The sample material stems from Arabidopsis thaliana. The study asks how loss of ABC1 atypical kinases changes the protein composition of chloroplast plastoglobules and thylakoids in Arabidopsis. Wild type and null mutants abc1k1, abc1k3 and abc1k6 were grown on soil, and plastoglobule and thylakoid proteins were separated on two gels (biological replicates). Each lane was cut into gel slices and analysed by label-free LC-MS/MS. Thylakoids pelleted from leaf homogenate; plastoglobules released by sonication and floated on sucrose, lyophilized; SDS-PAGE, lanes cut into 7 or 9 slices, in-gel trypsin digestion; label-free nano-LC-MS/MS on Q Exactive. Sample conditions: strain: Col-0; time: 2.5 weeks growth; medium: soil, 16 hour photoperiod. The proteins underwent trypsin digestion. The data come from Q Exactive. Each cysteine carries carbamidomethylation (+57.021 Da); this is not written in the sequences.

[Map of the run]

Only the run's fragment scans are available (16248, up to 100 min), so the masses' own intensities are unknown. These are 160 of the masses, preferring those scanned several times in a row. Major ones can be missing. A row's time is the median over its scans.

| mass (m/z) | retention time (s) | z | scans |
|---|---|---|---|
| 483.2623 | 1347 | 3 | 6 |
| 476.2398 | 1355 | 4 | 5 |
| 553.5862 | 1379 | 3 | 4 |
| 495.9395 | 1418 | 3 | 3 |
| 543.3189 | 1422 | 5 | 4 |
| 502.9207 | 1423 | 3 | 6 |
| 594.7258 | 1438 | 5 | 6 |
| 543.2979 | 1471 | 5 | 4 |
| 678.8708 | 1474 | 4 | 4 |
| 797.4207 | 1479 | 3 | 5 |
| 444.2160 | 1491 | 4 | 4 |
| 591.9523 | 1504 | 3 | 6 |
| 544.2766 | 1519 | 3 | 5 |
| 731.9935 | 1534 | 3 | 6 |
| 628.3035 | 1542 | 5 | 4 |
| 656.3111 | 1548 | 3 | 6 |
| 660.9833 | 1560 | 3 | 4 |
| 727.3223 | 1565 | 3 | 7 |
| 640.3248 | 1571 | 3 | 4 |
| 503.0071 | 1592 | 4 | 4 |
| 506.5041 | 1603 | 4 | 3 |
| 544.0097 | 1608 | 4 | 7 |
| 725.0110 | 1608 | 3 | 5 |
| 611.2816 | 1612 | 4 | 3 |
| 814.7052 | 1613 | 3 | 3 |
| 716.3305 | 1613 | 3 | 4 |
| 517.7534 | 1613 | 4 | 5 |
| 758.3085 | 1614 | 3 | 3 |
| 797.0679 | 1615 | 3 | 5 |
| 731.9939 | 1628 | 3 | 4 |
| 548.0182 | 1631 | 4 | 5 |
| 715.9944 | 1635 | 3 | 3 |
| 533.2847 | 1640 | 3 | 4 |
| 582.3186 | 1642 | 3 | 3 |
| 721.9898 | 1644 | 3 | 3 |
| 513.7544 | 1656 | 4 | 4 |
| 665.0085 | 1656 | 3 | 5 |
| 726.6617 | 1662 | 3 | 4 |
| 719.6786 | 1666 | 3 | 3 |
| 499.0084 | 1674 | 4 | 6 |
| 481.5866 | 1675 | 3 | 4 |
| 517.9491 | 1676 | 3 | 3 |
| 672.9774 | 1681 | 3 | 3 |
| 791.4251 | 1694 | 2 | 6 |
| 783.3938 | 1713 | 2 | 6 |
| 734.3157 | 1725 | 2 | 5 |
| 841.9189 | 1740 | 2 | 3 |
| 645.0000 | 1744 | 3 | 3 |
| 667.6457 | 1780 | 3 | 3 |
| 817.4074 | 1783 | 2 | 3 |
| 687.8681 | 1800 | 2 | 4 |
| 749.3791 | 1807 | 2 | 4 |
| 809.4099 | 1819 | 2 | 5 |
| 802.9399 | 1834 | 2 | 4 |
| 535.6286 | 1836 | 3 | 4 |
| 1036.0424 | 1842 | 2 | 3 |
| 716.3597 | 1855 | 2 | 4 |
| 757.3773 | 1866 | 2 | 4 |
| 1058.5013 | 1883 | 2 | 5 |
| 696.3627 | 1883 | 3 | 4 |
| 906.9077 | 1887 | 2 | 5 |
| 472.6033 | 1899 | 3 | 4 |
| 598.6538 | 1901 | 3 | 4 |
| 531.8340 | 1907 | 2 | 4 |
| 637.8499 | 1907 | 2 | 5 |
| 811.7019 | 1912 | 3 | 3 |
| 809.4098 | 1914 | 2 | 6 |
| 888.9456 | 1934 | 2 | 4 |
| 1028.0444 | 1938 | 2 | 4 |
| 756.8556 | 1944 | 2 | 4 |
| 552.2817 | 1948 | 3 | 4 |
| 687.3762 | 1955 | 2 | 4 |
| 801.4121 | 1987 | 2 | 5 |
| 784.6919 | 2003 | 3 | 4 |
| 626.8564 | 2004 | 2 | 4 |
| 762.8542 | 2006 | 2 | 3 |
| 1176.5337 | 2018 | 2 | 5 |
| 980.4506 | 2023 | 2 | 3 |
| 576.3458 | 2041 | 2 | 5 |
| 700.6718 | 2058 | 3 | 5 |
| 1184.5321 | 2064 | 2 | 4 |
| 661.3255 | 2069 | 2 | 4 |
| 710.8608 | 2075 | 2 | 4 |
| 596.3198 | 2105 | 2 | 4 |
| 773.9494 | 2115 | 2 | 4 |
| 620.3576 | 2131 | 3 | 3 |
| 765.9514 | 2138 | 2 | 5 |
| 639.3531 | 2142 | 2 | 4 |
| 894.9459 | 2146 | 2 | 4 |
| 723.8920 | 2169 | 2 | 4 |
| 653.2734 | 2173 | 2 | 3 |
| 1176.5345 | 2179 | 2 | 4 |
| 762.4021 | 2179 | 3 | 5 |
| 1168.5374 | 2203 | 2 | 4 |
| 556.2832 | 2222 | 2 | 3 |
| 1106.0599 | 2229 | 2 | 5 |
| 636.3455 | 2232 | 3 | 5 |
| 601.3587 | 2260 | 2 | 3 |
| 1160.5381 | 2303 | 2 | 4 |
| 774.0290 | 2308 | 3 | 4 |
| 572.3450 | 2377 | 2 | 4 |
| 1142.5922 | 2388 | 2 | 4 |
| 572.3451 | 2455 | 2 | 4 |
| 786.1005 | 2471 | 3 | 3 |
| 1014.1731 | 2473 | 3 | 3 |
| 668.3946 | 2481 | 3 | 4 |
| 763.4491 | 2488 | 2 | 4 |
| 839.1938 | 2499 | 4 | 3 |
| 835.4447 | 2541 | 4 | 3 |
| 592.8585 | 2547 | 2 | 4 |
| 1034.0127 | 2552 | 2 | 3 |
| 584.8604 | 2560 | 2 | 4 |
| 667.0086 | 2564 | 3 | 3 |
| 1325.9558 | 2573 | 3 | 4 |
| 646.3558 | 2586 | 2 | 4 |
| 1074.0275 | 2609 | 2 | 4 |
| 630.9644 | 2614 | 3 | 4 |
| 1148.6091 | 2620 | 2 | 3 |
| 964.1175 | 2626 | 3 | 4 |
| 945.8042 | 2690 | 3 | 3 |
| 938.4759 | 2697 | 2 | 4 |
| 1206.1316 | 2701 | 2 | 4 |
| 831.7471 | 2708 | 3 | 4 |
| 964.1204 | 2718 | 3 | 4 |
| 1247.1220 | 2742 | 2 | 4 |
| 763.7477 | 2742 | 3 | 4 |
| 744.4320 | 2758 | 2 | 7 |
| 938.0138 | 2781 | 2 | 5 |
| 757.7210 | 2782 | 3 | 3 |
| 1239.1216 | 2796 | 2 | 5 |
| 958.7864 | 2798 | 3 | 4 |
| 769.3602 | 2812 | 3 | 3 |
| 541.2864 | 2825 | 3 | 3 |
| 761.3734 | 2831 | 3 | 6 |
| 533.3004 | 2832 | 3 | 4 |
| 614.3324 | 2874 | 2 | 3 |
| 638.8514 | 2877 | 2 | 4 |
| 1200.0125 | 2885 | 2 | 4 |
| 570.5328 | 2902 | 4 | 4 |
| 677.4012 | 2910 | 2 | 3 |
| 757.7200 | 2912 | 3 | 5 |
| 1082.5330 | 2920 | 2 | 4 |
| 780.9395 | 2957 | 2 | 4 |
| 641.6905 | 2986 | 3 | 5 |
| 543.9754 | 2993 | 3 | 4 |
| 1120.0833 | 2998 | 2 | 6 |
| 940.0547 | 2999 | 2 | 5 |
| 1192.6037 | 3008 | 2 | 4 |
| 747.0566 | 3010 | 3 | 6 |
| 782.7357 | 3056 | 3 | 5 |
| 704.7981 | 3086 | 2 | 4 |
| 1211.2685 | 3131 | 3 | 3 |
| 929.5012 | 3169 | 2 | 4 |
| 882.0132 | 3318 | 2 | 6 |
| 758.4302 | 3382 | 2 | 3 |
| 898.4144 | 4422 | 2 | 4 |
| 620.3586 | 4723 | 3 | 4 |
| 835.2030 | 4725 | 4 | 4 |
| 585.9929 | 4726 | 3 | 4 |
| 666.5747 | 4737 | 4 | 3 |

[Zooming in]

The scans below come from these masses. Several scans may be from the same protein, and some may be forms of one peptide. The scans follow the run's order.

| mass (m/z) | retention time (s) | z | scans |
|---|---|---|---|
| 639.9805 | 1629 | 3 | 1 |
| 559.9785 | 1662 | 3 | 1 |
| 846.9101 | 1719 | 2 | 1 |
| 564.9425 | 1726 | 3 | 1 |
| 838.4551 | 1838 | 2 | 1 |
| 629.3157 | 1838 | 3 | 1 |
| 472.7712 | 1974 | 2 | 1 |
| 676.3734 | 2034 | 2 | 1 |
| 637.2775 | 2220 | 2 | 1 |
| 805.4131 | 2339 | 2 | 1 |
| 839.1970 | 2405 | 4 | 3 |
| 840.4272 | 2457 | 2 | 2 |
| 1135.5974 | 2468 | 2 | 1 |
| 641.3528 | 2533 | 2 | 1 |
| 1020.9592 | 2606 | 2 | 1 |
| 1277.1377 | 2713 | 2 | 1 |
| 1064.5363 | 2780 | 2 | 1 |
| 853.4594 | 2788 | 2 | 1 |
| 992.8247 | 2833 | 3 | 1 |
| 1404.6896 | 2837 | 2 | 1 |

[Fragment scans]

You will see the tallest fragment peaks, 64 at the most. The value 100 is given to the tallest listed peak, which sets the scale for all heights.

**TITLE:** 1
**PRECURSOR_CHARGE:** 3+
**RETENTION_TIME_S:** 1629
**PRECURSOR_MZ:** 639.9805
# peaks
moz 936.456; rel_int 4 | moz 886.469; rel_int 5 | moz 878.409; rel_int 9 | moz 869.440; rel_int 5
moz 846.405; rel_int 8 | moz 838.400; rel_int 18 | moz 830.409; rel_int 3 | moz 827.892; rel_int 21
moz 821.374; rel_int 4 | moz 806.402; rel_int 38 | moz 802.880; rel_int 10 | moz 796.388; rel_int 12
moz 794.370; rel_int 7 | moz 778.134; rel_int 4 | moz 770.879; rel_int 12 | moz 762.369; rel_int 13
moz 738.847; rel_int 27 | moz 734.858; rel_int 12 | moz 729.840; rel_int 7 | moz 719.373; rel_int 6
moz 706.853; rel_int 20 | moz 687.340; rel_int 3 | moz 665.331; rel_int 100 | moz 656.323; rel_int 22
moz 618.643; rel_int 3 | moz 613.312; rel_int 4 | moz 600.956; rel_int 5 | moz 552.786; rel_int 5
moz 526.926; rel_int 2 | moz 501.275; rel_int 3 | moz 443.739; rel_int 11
Likeliest peptide: ELAQM(ox)PQW(diox)SEERPLR (0.40) / other (0.60)
Protein: ATP phosphoribosyltransferase 1, chloroplastic (HISN1A, Q9S762), if the peptide is right
Marked peaks: y7 886.469; y7^2 443.739; y8^2 552.786; y10^2 665.331; y11^2 738.847; y12^2 802.880; y13^2 838.400; y7-NH3 869.440; y10-H2O^2 656.323; y11-CH4SO^2 706.853; y11-H2O^2 729.840; y12-CH4SO^2 770.879; y12-NH3^2 794.370; y13-CH4SO^2 806.402; parent-CH4SO^3 618.643

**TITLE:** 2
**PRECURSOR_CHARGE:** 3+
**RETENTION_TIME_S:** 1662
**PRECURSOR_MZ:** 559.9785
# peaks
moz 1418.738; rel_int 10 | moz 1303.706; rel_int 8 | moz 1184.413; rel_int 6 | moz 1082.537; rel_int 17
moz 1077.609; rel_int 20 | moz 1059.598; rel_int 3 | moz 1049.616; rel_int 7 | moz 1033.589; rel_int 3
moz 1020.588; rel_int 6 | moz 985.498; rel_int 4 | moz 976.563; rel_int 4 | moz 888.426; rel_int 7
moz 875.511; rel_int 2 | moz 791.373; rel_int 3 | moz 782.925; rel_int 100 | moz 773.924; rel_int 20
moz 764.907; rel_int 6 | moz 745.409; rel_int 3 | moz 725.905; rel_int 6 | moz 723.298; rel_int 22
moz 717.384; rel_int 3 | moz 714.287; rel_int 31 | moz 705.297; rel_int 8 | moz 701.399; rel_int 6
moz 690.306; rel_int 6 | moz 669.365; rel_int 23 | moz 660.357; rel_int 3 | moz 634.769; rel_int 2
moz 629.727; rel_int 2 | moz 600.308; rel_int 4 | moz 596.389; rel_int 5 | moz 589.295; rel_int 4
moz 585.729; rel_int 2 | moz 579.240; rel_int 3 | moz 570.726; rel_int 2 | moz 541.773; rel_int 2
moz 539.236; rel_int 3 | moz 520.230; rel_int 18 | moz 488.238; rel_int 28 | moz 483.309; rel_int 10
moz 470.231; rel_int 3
Likeliest peptide: LGGLVRPPPTTTPEDK (0.99)
Protein: hypothetical protein (AT9943_LOCUS3214, A0A7G2E0W2)
Marked peaks: y4 488.238; y7 791.373; y8 888.426; y9 985.498; y10 1082.537; y10^2 541.773; y12^2 669.365; y13^2 725.905; y15^2 782.925; b6 596.389; y4-H2O 470.231; y12-H2O^2 660.357; y13-NH3^2 717.384; y14-H2O^2 745.409; y15-H2O^2 773.924

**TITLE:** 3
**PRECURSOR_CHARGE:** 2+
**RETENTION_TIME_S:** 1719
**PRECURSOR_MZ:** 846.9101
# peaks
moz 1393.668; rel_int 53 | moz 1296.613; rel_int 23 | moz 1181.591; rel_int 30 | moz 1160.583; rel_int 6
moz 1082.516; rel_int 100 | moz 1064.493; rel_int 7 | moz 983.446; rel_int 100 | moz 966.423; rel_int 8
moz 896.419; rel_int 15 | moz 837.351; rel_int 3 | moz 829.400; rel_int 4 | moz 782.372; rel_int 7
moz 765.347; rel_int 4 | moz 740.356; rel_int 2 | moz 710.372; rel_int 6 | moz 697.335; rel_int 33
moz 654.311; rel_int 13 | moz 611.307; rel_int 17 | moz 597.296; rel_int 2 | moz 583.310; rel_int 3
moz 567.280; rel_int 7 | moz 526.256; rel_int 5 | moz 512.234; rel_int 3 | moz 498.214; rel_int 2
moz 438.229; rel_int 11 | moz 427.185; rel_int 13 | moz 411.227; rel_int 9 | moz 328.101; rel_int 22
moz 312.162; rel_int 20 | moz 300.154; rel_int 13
Likeliest peptide: LADPDVVSNQSEYQK (0.99)
Protein: Peptide chain release factor APG3, chloroplastic (APG3, Q8RX79)
Marked peaks: y4 567.280; y5 654.311; y6 782.372; y7 896.419; y8 983.446; y9 1082.516; y10 1181.591; y11 1296.613; y12 1393.668; y12^2 697.335; b3 300.154; b5 512.234; b6 611.307; b7 710.372; y6-NH3 765.347; y8-NH3 966.423; a6 583.310; internal PDVV 411.227; internal DPDV 427.185

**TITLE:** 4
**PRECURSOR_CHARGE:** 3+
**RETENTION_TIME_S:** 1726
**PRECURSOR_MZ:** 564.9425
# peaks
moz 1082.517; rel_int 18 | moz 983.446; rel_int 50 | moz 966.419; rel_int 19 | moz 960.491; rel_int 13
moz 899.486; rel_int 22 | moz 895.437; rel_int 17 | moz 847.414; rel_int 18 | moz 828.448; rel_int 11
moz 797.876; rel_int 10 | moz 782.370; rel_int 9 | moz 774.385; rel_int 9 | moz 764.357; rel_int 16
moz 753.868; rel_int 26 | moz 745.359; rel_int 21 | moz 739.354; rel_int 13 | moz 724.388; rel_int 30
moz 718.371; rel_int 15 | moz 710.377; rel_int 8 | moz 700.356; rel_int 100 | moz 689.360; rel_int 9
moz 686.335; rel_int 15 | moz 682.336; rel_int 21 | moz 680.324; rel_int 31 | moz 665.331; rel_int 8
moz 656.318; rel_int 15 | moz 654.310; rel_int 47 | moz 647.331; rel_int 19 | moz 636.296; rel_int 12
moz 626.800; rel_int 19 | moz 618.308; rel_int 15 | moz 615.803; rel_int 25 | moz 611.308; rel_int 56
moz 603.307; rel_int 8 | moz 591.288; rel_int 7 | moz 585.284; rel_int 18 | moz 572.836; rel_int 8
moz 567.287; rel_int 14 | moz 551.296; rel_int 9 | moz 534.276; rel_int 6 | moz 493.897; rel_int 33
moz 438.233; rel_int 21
The same neutral mass as scan 3, at another charge and at about the same time. The peaks in common include that scan's b6, b7, y4, y5, y6, y8 and y9.
Likeliest peptide: LADPDVVSNQSEYQK (0.99)
Protein: Peptide chain release factor APG3, chloroplastic (APG3, Q8RX79)
Marked peaks: y3 438.233; y4 567.287; y5 654.310; y6 782.370; y8 983.446; y9 1082.517; y10^2 591.288; b6 611.308; b7 710.377; y5-H2O 636.296; y6-H2O 764.357; y8-NH3 966.419

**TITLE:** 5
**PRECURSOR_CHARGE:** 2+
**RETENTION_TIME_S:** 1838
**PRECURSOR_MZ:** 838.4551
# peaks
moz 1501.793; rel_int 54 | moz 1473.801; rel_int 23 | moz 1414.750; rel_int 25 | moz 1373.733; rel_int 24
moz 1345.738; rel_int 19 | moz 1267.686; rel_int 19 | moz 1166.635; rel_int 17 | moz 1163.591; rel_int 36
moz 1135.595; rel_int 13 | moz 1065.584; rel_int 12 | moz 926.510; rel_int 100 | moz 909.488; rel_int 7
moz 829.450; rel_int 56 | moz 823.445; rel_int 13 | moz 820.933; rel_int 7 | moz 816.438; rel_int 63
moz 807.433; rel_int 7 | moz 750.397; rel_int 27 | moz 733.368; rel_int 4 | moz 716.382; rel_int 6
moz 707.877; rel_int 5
Likeliest peptide: LMFTTRPGTASPIQR (0.90)
Protein: Probable plastid-lipid-associated protein 12, chloroplastic (PAP12, Q8LAP6)
Marked peaks: y8 829.450; y9 926.510; y13^2 716.382; b6 750.397; b11 1163.591; b13 1373.733; b14 1501.793; y9-NH3 909.488; y10-NH3 1065.584; y11-NH3 1166.635; y12-NH3 1267.686; y13-NH3 1414.750; y13-NH3^2 707.877; b6-NH3 733.368; a11 1135.595; a13 1345.738; a14 1473.801

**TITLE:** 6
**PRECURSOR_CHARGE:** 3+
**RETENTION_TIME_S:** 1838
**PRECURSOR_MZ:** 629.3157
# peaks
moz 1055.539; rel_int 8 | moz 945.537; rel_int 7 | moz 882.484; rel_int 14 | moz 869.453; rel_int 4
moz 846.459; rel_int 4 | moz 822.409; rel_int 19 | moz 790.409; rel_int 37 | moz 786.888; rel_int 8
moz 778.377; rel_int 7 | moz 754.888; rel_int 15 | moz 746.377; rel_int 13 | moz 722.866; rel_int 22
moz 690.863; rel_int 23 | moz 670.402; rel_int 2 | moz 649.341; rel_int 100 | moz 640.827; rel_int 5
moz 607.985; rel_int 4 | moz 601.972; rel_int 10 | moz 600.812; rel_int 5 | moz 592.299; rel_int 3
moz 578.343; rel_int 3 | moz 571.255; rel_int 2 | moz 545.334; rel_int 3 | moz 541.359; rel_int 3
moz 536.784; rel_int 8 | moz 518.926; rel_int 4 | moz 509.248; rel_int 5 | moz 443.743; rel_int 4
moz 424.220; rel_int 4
Likeliest peptide: ELAQM(ox)PQWSEERPLR (0.99)
Protein: ATP phosphoribosyltransferase 1, chloroplastic (HISN1A, Q9S762)
Marked peaks: y4 541.359; y5 670.402; y7^2 443.743; y8^2 536.784; y9^2 600.812; y10^2 649.341; y11^2 722.866; y12^2 786.888; y13^2 822.409; y7-NH3 869.453; y8-NH3 1055.539; y9-NH3^2 592.299; y10-NH3^2 640.827; y11-CH4SO^2 690.863; y12-CH4SO^2 754.888; y12-NH3^2 778.377; y13-CH4SO^2 790.409; b4-H2O 424.220; b5-H2O 571.255; parent-CH4SO^3 607.985

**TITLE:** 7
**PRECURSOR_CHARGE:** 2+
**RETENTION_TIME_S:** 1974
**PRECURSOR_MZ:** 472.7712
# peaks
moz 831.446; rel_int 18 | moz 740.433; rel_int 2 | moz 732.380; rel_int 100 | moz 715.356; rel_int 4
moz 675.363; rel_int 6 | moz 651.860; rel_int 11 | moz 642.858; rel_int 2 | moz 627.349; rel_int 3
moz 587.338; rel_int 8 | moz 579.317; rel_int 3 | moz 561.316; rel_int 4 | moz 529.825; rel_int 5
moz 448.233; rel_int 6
Likeliest peptide: LVGNISWR (0.99)
Protein: Violaxanthin de-epoxidase, chloroplastic (VDE1, Q39249)
Marked peaks: y3 448.233; y4 561.316; y5 675.363; y6 732.380; y7 831.446; y6-NH3 715.356

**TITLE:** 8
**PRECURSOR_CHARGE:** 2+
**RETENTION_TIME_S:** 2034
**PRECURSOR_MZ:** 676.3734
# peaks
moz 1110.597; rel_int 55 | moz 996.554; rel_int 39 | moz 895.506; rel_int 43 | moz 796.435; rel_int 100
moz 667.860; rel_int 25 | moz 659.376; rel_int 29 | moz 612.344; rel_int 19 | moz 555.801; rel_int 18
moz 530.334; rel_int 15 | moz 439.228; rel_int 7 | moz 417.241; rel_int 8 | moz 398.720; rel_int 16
Likeliest peptide: GALNTVHEILER (0.99)
Protein: ATP phosphoribosyltransferase 1, chloroplastic (HISN1A, Q9S762)
Marked peaks: y4 530.334; y5 659.376; y6 796.435; y6^2 398.720; y7 895.506; y8 996.554; y9 1110.597; y9^2 555.801; y10^2 612.344; b5-H2O 439.228; parent-NH3^2 667.860

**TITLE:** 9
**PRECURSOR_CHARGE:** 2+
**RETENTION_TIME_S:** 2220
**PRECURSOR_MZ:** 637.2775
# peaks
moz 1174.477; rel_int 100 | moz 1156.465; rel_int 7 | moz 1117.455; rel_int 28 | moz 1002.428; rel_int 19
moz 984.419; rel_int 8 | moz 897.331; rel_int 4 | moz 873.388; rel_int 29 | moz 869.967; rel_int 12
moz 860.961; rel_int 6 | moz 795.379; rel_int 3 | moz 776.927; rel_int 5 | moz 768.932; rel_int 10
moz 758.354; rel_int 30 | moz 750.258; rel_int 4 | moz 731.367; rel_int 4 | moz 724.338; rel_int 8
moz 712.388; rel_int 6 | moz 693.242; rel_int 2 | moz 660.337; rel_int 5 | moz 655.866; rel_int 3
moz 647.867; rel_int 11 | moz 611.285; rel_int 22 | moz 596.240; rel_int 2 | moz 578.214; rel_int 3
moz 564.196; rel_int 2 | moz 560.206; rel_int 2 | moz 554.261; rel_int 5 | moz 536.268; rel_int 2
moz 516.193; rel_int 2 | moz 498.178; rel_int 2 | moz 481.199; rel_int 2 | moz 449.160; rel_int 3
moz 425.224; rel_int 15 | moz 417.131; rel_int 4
Likeliest peptide: VGDEDFGEFMK (0.99)
Protein: hypothetical protein (AT9943_LOCUS3214, A0A7G2E0W2)
Marked peaks: y3 425.224; y4 554.261; y5 611.285; y6 758.354; y7 873.388; y8 1002.428; y9 1117.455; y10 1174.477; b5 516.193; y8-H2O 984.419; y10-H2O 1156.465; b5-H2O 498.178

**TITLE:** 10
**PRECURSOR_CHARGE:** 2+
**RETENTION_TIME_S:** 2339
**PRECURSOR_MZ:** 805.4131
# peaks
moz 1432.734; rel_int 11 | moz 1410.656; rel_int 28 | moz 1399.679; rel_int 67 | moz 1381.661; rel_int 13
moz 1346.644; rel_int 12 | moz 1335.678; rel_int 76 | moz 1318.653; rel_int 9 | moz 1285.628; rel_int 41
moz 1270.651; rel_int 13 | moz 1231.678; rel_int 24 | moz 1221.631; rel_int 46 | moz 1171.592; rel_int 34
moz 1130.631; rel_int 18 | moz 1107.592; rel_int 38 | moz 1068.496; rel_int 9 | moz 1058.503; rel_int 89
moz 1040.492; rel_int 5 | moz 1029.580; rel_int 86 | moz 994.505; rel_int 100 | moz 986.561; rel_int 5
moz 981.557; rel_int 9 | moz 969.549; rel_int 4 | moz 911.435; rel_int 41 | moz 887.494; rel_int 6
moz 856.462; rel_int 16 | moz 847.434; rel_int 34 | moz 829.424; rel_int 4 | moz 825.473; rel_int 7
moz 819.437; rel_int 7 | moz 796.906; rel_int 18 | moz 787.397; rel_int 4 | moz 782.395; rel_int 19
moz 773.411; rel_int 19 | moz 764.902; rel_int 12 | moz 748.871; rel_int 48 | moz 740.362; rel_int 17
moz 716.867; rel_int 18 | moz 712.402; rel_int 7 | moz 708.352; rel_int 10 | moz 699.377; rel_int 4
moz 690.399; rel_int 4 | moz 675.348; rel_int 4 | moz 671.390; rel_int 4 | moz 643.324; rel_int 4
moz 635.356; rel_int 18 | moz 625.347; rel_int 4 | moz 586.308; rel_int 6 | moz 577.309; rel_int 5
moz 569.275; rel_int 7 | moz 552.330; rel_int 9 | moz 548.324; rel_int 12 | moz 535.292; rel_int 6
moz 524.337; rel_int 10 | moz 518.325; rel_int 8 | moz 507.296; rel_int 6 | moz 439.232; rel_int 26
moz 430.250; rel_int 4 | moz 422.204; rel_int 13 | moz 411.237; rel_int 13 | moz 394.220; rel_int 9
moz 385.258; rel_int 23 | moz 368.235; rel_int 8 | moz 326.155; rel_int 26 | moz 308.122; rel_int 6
Likeliest peptide: LPNNLFEM(ox)SYPLR (0.99)
Protein: Protein RETICULATA-RELATED 1, chloroplastic (AN1_LOCUS23219, A0A654G4D5)
Marked peaks: y3 385.258; y4 548.324; y5 635.356; y6 782.395; y7 911.435; y8 1058.503; y9 1171.592; y10 1285.628; y10^2 643.324; y11 1399.679; y12^2 748.871; b4 439.232; y3-NH3 368.235; y7-CH4SO 847.434; y8-CH4SO 994.505; y8-H2O 1040.492; y9-CH4SO 1107.592; y10-CH4SO 1221.631; y11-CH4SO 1335.678; y11-H2O 1381.661; y12-CH4SO 1432.734; y12-CH4SO^2 716.867; y12-NH3^2 740.362; b4-NH3 422.204; b5-NH3 535.292; a4 411.237; parent-CH4SO^2 773.411; parent-NH3^2 796.906

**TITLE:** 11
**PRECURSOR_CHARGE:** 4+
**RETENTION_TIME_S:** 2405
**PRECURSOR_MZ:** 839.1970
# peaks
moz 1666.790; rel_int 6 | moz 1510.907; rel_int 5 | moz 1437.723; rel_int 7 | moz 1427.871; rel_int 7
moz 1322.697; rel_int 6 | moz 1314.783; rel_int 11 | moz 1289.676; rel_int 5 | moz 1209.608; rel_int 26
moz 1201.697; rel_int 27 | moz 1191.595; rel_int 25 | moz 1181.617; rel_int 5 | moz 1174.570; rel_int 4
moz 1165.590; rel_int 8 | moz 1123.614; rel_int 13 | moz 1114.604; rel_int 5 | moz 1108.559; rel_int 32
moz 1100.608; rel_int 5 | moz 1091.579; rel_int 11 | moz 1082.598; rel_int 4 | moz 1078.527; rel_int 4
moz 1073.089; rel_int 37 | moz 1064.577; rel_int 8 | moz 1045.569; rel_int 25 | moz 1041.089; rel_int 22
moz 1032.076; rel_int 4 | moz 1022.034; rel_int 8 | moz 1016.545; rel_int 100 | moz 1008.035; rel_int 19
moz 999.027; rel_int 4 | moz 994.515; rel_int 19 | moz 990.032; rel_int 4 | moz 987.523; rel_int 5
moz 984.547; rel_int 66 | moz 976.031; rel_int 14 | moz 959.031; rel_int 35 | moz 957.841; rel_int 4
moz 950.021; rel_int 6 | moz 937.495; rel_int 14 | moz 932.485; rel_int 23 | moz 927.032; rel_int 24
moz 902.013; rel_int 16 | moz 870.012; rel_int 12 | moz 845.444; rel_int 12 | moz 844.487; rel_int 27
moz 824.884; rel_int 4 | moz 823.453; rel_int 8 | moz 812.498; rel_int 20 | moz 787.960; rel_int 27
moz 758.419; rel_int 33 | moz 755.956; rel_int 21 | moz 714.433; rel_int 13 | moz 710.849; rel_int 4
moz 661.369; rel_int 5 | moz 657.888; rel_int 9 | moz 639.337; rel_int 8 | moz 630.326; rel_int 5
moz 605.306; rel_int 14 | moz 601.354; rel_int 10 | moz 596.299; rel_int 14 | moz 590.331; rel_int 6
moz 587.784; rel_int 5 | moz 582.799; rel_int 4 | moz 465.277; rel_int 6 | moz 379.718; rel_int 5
Likeliest peptide: none found

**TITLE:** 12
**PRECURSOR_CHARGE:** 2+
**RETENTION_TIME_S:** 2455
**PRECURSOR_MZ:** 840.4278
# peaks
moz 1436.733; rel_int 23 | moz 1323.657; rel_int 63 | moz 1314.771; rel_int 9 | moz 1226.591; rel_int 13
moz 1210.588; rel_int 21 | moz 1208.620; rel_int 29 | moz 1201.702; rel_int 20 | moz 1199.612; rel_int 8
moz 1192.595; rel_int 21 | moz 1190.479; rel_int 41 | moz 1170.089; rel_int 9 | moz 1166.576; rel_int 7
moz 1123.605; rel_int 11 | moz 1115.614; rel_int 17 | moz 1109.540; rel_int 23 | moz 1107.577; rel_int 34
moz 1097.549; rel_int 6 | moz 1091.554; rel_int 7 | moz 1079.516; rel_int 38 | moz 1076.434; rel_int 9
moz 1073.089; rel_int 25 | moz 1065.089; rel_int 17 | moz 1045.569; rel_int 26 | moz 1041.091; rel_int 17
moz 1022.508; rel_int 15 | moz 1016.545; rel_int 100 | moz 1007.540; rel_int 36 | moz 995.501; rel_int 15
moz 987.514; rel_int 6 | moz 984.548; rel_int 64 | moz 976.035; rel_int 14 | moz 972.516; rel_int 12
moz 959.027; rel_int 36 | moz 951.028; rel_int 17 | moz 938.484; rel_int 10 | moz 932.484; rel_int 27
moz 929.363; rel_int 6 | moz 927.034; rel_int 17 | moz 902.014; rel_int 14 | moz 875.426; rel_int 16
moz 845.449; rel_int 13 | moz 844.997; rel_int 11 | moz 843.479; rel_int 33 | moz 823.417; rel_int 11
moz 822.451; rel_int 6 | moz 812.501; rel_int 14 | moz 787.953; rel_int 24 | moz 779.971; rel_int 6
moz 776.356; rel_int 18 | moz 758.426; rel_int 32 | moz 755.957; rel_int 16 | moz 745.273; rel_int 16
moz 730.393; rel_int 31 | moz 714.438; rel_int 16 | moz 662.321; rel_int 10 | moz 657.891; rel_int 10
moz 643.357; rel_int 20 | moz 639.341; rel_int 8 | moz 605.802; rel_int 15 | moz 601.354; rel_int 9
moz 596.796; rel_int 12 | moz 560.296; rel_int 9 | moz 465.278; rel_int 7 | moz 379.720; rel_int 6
Likeliest peptide: GWLDTTYLSPSGNLR (0.99)
Protein: Probable plastid-lipid-associated protein 12, chloroplastic (PAP12, Q8LAP6)
Marked peaks: y6 643.357; y7 730.393; y8 843.479; y10 1107.577; y11 1208.620; y12 1323.657; y12^2 662.321; y13 1436.733

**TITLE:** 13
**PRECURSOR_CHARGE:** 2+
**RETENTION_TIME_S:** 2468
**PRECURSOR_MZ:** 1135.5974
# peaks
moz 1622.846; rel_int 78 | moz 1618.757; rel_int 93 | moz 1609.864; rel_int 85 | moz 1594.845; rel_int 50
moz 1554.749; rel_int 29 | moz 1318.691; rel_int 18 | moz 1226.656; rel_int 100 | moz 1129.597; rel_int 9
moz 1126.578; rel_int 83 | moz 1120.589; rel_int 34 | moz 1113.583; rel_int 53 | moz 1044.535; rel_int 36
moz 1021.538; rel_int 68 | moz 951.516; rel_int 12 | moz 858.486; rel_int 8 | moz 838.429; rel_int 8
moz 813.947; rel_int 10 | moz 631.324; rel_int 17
Likeliest peptide: (pyro)-QQLYQPFRPPSSPIPTQFR (0.90)
Protein: Rubisco accumulation factor 1.2, chloroplastic (RAF1.2, Q9SR19)
Marked peaks: y7 858.486; y10 1129.597; y11 1226.656; y14^2 813.947; b8 1044.535; b14 1622.846; y5-NH3 631.324; y14-NH3 1609.864; a14 1594.845; parent-H2O^2 1126.578

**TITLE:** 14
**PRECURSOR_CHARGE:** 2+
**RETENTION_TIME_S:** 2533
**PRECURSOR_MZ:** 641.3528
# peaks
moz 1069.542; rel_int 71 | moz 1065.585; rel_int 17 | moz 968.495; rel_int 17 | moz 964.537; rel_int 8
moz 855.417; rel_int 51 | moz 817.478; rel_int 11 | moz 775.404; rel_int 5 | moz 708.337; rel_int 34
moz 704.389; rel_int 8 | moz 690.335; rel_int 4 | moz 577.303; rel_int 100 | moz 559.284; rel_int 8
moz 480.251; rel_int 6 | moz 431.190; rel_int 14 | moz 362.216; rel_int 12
Likeliest peptide: LVTLFMPGFEK (0.99)
Protein: ATPase GET3D, chloroplastic (GET3D, Q6DYE4)
Marked peaks: y4 480.251; y5 577.303; y6 708.337; y7 855.417; y8 968.495; y9 1069.542; y5-H2O 559.284; y6-H2O 690.335

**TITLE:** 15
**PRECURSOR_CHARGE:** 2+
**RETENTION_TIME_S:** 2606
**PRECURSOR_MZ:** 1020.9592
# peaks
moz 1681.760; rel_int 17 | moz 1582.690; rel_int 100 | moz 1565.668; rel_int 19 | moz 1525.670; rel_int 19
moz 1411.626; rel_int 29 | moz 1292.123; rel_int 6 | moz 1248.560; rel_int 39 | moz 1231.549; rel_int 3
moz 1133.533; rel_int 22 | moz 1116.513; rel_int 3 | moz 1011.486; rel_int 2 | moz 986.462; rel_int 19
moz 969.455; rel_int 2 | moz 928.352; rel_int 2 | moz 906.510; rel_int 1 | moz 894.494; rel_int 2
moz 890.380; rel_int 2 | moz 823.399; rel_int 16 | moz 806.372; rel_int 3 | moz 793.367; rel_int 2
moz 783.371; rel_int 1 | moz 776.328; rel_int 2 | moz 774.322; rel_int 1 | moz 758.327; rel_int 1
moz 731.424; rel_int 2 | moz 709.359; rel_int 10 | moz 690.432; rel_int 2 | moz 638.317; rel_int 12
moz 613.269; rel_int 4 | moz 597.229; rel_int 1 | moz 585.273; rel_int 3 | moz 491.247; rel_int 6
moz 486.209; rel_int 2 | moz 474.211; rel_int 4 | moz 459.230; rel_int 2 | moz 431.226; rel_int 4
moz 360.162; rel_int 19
Likeliest peptide: MDLVGNYDFYNAFQESK (0.99)
Protein: hypothetical protein (AT9943_LOCUS3214, A0A7G2E0W2)
Marked peaks: y4 491.247; y5 638.317; y6 709.359; y7 823.399; y8 986.462; y9 1133.533; y10 1248.560; y11 1411.626; y12 1525.670; y13 1582.690; y14 1681.760; b3 360.162; b4 459.230; b7 793.367; y7-NH3 806.372; y9-NH3 1116.513; y13-NH3 1565.668; b6-NH3 613.269; b7-NH3 776.328; b8-H2O 890.380

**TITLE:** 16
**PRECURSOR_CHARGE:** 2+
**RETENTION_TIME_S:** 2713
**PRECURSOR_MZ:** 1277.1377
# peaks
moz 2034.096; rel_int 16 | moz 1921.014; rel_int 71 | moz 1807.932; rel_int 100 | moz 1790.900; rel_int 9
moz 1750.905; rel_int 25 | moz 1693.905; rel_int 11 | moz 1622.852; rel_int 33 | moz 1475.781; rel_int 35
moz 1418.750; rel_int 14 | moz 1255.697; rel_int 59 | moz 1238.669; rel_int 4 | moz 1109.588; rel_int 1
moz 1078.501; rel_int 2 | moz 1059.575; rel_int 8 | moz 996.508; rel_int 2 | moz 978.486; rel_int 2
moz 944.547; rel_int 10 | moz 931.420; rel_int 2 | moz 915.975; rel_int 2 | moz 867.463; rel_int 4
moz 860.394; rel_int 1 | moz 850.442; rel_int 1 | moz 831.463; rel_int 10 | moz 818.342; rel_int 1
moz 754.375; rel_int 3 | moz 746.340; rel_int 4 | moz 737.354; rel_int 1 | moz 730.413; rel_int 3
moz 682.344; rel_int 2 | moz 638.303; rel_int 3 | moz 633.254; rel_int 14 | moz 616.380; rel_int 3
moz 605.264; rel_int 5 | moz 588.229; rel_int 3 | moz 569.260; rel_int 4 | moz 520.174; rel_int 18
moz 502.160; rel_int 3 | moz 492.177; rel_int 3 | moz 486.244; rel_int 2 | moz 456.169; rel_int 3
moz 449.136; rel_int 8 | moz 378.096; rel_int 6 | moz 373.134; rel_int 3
Likeliest peptide: M(ox)DDAAIIGGAFGYPVDITNNIELK (0.99)
Protein: Probable plastid-lipid-associated protein 12, chloroplastic (PAP12, Q8LAP6)
Marked peaks: y6 730.413; y7 831.463; y8 944.547; y9 1059.575; y11 1255.697; y12 1418.750; y13 1475.781; y14 1622.852; y15 1693.905; y16 1750.905; y17 1807.932; y18 1921.014; y19 2034.096; b3 378.096; b4 449.136; b5 520.174; b6 633.254; b7 746.340; b9 860.394; b10 931.420; b11 1078.501; y11-NH3 1238.669; y17-NH3 1790.900; b5-H2O 502.160; b6-CH4SO 569.260; b7-CH4SO 682.344; a5 492.177; a6 605.264; internal DDAA 373.134

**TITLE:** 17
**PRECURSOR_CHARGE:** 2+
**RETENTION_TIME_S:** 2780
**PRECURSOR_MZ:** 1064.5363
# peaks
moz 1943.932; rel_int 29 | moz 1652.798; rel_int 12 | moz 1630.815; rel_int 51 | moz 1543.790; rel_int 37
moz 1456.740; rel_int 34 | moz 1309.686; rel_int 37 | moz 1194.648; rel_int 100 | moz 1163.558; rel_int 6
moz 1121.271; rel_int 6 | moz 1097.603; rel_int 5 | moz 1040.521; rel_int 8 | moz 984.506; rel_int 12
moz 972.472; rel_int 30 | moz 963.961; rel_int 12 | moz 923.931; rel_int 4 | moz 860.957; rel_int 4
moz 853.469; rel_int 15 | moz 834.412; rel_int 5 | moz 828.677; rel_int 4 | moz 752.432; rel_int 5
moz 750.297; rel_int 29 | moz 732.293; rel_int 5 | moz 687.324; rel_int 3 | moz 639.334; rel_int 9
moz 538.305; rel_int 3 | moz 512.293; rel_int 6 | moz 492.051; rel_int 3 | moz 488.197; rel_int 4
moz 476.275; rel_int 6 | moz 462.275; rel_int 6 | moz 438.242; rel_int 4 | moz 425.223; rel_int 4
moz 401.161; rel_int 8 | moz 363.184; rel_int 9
Likeliest peptide: ALPSESSFDPLMTLYLTDK (0.99)
Protein: Dihydroorotase, mitochondrial (PYR4, O04904)
Marked peaks: y3 363.184; y4 476.275; y5 639.334; y6 752.432; y7 853.469; y8 984.506; y9 1097.603; y10 1194.648; y11 1309.686; y12 1456.740; y13 1543.790; y14 1630.815; y16^2 923.931; y17 1943.932; y17^2 972.472; b15 1652.798; y17-NH3^2 963.961; internal PSESS 488.197

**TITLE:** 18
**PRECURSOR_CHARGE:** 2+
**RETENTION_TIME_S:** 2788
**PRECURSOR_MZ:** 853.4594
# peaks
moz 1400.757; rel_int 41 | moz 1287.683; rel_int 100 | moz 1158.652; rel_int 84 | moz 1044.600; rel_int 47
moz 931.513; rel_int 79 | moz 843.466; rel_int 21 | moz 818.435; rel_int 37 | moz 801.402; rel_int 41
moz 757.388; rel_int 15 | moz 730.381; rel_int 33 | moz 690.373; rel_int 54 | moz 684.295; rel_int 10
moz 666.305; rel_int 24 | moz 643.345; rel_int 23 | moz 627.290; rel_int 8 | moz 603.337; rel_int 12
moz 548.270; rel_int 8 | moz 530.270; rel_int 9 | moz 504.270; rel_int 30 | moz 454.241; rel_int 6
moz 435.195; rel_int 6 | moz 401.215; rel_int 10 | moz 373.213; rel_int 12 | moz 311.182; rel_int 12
Likeliest peptide: FGTLENLLQSVDEIK (0.99)
Protein: 5'-3' exonuclease family protein (OEX1, A8MQG8)
Marked peaks: y4 504.270; y5 603.337; y6 690.373; y7 818.435; y8 931.513; y9 1044.600; y10 1158.652; y11 1287.683; y12 1400.757; b5 548.270; y7-NH3 801.402; b4-H2O 401.215; b5-H2O 530.270; b7-H2O 757.388

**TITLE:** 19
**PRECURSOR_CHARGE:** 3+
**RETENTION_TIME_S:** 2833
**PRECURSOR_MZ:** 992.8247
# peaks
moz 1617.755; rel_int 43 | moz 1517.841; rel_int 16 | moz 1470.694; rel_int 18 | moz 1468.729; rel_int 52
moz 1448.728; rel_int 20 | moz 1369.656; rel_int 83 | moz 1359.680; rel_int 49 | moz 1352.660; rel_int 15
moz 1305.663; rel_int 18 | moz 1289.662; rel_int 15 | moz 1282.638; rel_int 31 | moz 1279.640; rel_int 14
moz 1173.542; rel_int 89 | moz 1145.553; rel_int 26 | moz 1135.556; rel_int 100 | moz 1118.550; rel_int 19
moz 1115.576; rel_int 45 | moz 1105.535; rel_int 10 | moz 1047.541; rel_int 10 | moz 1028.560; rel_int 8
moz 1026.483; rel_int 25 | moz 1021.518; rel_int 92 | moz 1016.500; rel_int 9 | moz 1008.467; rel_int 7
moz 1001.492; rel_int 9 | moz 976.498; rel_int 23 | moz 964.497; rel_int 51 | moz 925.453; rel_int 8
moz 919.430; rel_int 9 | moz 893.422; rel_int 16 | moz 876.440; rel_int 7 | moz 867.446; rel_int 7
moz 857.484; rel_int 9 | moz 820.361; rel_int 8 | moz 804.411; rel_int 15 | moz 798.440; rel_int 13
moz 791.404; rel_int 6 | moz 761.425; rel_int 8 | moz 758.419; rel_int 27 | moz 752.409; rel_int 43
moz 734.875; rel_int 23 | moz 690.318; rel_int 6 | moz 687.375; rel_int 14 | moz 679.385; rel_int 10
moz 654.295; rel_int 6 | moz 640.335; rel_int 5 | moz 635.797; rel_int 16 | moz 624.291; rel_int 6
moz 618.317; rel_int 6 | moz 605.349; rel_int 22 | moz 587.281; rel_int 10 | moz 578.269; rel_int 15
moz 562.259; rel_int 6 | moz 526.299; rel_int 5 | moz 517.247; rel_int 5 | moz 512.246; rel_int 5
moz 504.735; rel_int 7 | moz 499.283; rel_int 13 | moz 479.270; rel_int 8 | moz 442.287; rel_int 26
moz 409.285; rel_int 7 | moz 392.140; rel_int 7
Likeliest peptide: VFDEAGALDKLEAFTSFNGPDFYGLPR (0.90)
Protein: Dihydroorotase, mitochondrial (PYR4, O04904)
Marked peaks: y4 442.287; y5 605.349; y6 752.409; y7 867.446; y8 964.497; y9 1021.518; y10 1135.556; y11 1282.638; y12 1369.656; y13 1470.694; y14 1617.755; b5 562.259; b7 690.318; b13 1359.680; b15^2 804.411; y10-NH3 1118.550; y12-NH3 1352.660

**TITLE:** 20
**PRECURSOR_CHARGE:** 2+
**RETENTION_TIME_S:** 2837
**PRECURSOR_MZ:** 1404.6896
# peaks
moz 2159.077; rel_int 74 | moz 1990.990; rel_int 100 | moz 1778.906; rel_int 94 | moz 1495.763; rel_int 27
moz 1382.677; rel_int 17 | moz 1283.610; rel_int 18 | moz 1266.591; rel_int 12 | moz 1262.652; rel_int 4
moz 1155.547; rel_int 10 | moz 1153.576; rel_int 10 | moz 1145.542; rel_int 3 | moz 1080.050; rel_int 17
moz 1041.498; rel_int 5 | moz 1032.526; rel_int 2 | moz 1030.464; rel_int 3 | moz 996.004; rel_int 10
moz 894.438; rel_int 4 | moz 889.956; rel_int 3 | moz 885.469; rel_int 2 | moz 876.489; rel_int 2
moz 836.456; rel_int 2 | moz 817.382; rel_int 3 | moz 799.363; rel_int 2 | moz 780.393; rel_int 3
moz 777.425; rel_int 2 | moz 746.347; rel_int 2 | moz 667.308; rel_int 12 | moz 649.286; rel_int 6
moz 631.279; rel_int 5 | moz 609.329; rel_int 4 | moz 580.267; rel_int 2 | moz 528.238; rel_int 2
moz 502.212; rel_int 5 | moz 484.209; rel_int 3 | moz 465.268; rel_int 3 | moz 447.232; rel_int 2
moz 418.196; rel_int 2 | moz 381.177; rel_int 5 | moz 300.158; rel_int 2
Likeliest peptide: SDLGEFPAPDPSVLVQNFNISDFNGK via the M+1 peak (0.99)
Protein: Violaxanthin de-epoxidase, chloroplastic (VDE1, Q39249)
Marked peaks: y5 580.267; y6 667.308; y7 780.393; y8 894.438; y9 1041.498; y10 1155.547; y11 1283.610; y12 1382.677; y13 1495.763; y16 1778.906; y16^2 889.956; y18 1990.990; y18^2 996.004; y20 2159.077; y20^2 1080.050; y21^2 1153.576; b5 502.212; b6 649.286; b7 746.347; b8 817.382; y11-NH3 1266.591; b5-H2O 484.209; b6-H2O 631.279; b8-H2O 799.363; internal LGE 300.158; internal PAPD 381.177; internal PDPSVL 609.329

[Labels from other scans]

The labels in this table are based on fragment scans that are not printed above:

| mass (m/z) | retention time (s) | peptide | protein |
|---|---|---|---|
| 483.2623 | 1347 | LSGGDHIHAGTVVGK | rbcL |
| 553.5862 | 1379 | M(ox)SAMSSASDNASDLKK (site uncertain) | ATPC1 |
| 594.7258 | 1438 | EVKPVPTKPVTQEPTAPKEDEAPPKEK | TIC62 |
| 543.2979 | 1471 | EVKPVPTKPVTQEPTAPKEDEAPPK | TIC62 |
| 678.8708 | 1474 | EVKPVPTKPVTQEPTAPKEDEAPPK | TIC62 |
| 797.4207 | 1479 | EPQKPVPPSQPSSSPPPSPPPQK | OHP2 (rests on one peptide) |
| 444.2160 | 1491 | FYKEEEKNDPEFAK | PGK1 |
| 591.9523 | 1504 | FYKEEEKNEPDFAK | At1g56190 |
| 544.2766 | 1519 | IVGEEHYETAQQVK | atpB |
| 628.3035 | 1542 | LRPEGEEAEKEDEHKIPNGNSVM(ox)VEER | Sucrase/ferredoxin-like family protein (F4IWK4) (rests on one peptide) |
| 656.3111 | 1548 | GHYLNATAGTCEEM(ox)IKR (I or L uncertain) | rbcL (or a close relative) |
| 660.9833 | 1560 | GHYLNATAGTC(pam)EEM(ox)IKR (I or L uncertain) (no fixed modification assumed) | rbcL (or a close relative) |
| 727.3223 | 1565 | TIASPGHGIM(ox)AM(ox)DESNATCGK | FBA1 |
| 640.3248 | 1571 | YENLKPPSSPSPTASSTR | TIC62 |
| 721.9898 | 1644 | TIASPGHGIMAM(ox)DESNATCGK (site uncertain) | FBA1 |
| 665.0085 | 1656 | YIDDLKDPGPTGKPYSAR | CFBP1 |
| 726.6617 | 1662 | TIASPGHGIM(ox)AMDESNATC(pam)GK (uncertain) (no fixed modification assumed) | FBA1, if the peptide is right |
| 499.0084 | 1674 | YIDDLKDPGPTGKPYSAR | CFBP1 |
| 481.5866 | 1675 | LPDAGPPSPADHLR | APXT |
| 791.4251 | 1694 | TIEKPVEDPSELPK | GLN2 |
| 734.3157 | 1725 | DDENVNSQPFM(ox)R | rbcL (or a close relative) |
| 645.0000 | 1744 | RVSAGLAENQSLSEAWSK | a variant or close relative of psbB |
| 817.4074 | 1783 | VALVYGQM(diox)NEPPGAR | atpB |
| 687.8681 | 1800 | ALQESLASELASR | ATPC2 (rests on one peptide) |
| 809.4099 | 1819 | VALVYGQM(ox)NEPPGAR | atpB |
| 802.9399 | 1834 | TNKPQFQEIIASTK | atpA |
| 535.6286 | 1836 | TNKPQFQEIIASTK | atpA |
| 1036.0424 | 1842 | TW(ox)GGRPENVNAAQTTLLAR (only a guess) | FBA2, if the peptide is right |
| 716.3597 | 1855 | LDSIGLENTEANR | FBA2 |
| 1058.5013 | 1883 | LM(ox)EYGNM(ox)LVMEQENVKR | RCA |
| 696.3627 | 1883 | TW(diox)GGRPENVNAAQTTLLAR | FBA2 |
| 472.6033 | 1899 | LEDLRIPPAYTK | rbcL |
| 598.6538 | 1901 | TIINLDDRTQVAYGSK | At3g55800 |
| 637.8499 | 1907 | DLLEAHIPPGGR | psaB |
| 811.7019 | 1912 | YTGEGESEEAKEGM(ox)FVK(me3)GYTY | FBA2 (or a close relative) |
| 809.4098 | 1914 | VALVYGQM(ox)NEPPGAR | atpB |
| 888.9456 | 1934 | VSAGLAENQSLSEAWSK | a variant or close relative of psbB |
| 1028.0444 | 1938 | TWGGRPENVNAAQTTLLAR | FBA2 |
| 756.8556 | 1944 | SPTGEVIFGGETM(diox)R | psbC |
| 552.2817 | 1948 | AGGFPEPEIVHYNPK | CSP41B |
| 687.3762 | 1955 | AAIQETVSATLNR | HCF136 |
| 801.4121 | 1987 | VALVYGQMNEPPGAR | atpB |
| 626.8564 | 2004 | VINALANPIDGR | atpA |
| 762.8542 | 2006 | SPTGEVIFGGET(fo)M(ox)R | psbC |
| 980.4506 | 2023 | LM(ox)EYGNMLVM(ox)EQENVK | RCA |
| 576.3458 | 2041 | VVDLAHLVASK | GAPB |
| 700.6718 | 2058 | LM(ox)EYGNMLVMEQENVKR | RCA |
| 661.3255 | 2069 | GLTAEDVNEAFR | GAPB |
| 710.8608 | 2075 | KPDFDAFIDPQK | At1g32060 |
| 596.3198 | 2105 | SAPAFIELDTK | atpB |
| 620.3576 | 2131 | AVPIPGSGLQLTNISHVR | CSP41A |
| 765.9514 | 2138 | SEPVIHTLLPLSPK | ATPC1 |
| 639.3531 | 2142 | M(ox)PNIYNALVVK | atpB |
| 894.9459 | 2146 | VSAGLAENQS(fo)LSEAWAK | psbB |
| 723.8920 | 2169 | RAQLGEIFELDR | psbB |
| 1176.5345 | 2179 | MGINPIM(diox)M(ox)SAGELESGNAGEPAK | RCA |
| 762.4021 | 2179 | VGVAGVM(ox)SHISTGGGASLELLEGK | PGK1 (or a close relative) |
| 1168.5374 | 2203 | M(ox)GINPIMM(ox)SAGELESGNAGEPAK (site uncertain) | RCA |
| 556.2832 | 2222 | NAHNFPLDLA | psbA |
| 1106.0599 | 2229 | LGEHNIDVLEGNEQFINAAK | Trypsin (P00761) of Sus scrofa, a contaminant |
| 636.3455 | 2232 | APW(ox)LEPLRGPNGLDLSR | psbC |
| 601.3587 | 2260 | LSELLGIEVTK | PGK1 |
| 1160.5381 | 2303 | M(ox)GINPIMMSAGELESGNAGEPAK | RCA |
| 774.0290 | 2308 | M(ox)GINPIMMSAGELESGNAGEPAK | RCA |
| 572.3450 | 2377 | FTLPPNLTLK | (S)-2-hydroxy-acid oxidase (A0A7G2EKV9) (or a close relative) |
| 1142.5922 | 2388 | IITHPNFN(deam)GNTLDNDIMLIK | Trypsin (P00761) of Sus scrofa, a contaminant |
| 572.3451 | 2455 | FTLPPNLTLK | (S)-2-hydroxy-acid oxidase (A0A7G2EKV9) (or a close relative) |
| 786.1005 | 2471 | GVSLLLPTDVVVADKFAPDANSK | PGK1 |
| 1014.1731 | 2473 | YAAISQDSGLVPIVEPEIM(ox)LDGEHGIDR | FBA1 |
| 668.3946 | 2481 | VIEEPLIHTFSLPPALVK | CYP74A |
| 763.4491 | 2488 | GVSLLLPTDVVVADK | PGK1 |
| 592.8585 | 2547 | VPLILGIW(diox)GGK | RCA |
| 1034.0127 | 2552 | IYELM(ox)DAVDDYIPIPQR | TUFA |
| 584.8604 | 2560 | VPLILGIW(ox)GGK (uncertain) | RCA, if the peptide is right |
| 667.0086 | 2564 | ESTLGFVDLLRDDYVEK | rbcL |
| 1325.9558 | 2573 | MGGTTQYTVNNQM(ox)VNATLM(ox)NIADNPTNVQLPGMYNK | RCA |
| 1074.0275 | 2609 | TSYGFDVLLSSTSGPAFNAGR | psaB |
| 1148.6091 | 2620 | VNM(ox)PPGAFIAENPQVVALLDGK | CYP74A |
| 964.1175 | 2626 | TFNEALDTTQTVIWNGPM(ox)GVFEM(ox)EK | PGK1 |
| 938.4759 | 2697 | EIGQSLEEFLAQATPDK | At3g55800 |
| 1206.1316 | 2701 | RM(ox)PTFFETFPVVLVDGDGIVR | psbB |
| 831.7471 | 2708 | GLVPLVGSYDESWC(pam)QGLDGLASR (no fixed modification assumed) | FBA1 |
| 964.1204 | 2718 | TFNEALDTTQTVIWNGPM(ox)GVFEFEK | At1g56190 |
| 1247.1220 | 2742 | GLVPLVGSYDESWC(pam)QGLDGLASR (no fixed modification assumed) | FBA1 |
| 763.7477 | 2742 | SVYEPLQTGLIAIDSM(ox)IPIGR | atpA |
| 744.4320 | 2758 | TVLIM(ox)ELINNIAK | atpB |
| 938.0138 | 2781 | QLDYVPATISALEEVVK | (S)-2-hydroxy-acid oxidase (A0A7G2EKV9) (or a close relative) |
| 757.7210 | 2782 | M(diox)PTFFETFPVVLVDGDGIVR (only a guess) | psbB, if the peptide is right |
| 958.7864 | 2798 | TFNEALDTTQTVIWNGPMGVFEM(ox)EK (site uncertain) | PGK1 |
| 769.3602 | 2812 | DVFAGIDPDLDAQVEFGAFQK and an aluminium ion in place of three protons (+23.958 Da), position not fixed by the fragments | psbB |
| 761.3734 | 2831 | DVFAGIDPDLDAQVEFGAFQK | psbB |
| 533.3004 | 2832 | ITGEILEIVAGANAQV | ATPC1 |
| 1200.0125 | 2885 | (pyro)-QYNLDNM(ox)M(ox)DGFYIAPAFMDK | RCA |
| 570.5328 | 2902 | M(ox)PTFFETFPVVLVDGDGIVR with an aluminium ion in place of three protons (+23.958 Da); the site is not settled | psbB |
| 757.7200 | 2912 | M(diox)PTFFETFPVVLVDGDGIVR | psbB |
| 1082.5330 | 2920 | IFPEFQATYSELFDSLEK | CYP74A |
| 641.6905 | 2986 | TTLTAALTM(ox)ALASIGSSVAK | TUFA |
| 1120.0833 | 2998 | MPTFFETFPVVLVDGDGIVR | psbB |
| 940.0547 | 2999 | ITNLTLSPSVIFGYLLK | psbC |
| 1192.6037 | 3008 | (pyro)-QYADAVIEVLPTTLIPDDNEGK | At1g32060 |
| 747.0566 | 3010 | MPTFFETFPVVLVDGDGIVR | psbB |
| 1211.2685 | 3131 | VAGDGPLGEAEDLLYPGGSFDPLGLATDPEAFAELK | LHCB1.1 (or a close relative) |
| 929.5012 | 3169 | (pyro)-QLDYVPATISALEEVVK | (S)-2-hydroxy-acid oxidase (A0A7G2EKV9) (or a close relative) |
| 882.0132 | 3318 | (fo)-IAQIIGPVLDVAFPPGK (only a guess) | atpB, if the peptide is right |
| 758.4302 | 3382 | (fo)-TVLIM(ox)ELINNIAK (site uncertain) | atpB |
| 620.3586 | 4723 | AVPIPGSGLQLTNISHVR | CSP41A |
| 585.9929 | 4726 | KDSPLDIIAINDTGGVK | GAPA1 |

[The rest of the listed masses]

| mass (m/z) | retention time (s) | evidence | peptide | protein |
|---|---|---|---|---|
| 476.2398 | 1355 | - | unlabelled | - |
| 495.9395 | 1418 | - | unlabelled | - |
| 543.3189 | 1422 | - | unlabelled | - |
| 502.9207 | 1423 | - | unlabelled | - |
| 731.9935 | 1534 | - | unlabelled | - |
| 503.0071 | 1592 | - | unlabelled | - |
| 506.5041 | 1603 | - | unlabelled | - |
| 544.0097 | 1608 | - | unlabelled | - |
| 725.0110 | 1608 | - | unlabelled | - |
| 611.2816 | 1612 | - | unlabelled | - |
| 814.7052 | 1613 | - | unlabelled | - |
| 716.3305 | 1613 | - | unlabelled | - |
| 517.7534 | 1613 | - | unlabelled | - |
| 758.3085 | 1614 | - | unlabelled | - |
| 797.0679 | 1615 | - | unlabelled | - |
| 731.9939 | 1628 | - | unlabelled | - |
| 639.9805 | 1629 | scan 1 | ELAQM(ox)PQW(diox)SEERPLR (only a guess) | HISN1A, if the peptide is right |
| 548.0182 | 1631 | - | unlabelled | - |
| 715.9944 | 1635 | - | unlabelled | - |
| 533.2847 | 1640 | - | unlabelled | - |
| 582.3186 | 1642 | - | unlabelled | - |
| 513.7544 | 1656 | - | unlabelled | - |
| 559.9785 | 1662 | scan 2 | LGGLVRPPPTTTPEDK | hypothetical protein (A0A7G2E0W2) |
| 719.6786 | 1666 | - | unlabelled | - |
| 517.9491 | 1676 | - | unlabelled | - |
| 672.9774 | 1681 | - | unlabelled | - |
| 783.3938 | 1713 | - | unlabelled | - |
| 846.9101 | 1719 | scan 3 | LADPDVVSNQSEYQK | APG3 |
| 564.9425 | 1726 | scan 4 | LADPDVVSNQSEYQK | APG3 |
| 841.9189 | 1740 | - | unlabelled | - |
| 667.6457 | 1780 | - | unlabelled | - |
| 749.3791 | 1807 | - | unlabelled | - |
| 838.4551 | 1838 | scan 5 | LMFTTRPGTASPIQR | PAP12 |
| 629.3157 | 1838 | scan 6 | ELAQM(ox)PQWSEERPLR | HISN1A |
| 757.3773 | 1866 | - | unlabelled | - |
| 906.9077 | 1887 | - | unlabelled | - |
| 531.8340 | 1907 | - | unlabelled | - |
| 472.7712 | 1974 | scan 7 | LVGNISWR | VDE1 |
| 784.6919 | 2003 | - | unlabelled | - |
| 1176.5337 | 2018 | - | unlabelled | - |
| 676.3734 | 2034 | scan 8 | GALNTVHEILER | HISN1A |
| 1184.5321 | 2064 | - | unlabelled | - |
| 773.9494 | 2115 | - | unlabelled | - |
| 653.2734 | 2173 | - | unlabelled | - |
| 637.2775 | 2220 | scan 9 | VGDEDFGEFMK | hypothetical protein (A0A7G2E0W2) |
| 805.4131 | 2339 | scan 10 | LPNNLFEM(ox)SYPLR | Protein RETICULATA-RELATED 1, chloroplastic (A0A654G4D5) |
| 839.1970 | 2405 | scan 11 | unlabelled | - |
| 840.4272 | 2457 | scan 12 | GWLDTTYLSPSGNLR | PAP12 |
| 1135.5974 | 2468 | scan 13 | (pyro)-QQLYQPFRPPSSPIPTQFR | RAF1.2 |
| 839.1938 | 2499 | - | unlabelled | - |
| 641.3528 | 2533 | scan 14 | LVTLFMPGFEK | GET3D |
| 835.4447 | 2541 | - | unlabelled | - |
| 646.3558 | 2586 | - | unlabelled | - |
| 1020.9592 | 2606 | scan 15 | MDLVGNYDFYNAFQESK | hypothetical protein (A0A7G2E0W2) |
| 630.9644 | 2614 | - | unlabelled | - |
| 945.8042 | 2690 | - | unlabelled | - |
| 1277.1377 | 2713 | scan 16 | M(ox)DDAAIIGGAFGYPVDITNNIELK | PAP12 |
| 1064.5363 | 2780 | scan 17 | ALPSESSFDPLMTLYLTDK | PYR4 |
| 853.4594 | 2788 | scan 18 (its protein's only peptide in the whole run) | FGTLENLLQSVDEIK | OEX1 (rests on one peptide) |
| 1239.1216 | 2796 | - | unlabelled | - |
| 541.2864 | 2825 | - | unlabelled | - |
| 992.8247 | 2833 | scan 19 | VFDEAGALDKLEAFTSFNGPDFYGLPR | PYR4 |
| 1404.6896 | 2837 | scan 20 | SDLGEFPAPDPSVLVQNFNISDFNGK via the M+1 peak | VDE1 |
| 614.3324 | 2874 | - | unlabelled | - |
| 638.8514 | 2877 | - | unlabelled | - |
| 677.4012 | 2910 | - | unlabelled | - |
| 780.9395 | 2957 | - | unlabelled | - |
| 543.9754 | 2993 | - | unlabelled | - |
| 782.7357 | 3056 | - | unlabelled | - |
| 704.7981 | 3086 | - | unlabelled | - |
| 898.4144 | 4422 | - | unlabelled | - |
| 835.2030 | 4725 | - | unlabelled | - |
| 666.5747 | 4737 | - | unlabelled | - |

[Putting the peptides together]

- Scans 2, 9 and 15: 3 peptides of hypothetical protein (AT9943_LOCUS3214, A0A7G2E0W2). These scans cover residues 209-225, 363-373 and 496-511 of its 516 residues.
- Scans 5, 12 and 16: 3 peptides of Probable plastid-lipid-associated protein 12, chloroplastic (PAP12, Q8LAP6). These scans cover residues 128-142, 226-240 and 361-384 of its 409 residues.
- Scans 6 and 8: 2 peptides of ATP phosphoribosyltransferase 1, chloroplastic (HISN1A, Q9S762). These scans cover residues 192-206 and 290-301 of its 411 residues. Scan 1 may belong here too.
- Scans 7 and 20: 2 peptides of Violaxanthin de-epoxidase, chloroplastic (VDE1, Q39249). These scans cover residues 190-215 and 244-251 of its 462 residues.
- Scans 17 and 19: 2 peptides of Dihydroorotase, mitochondrial (PYR4, O04904). These scans cover residues 93-111 and 311-337 of its 377 residues.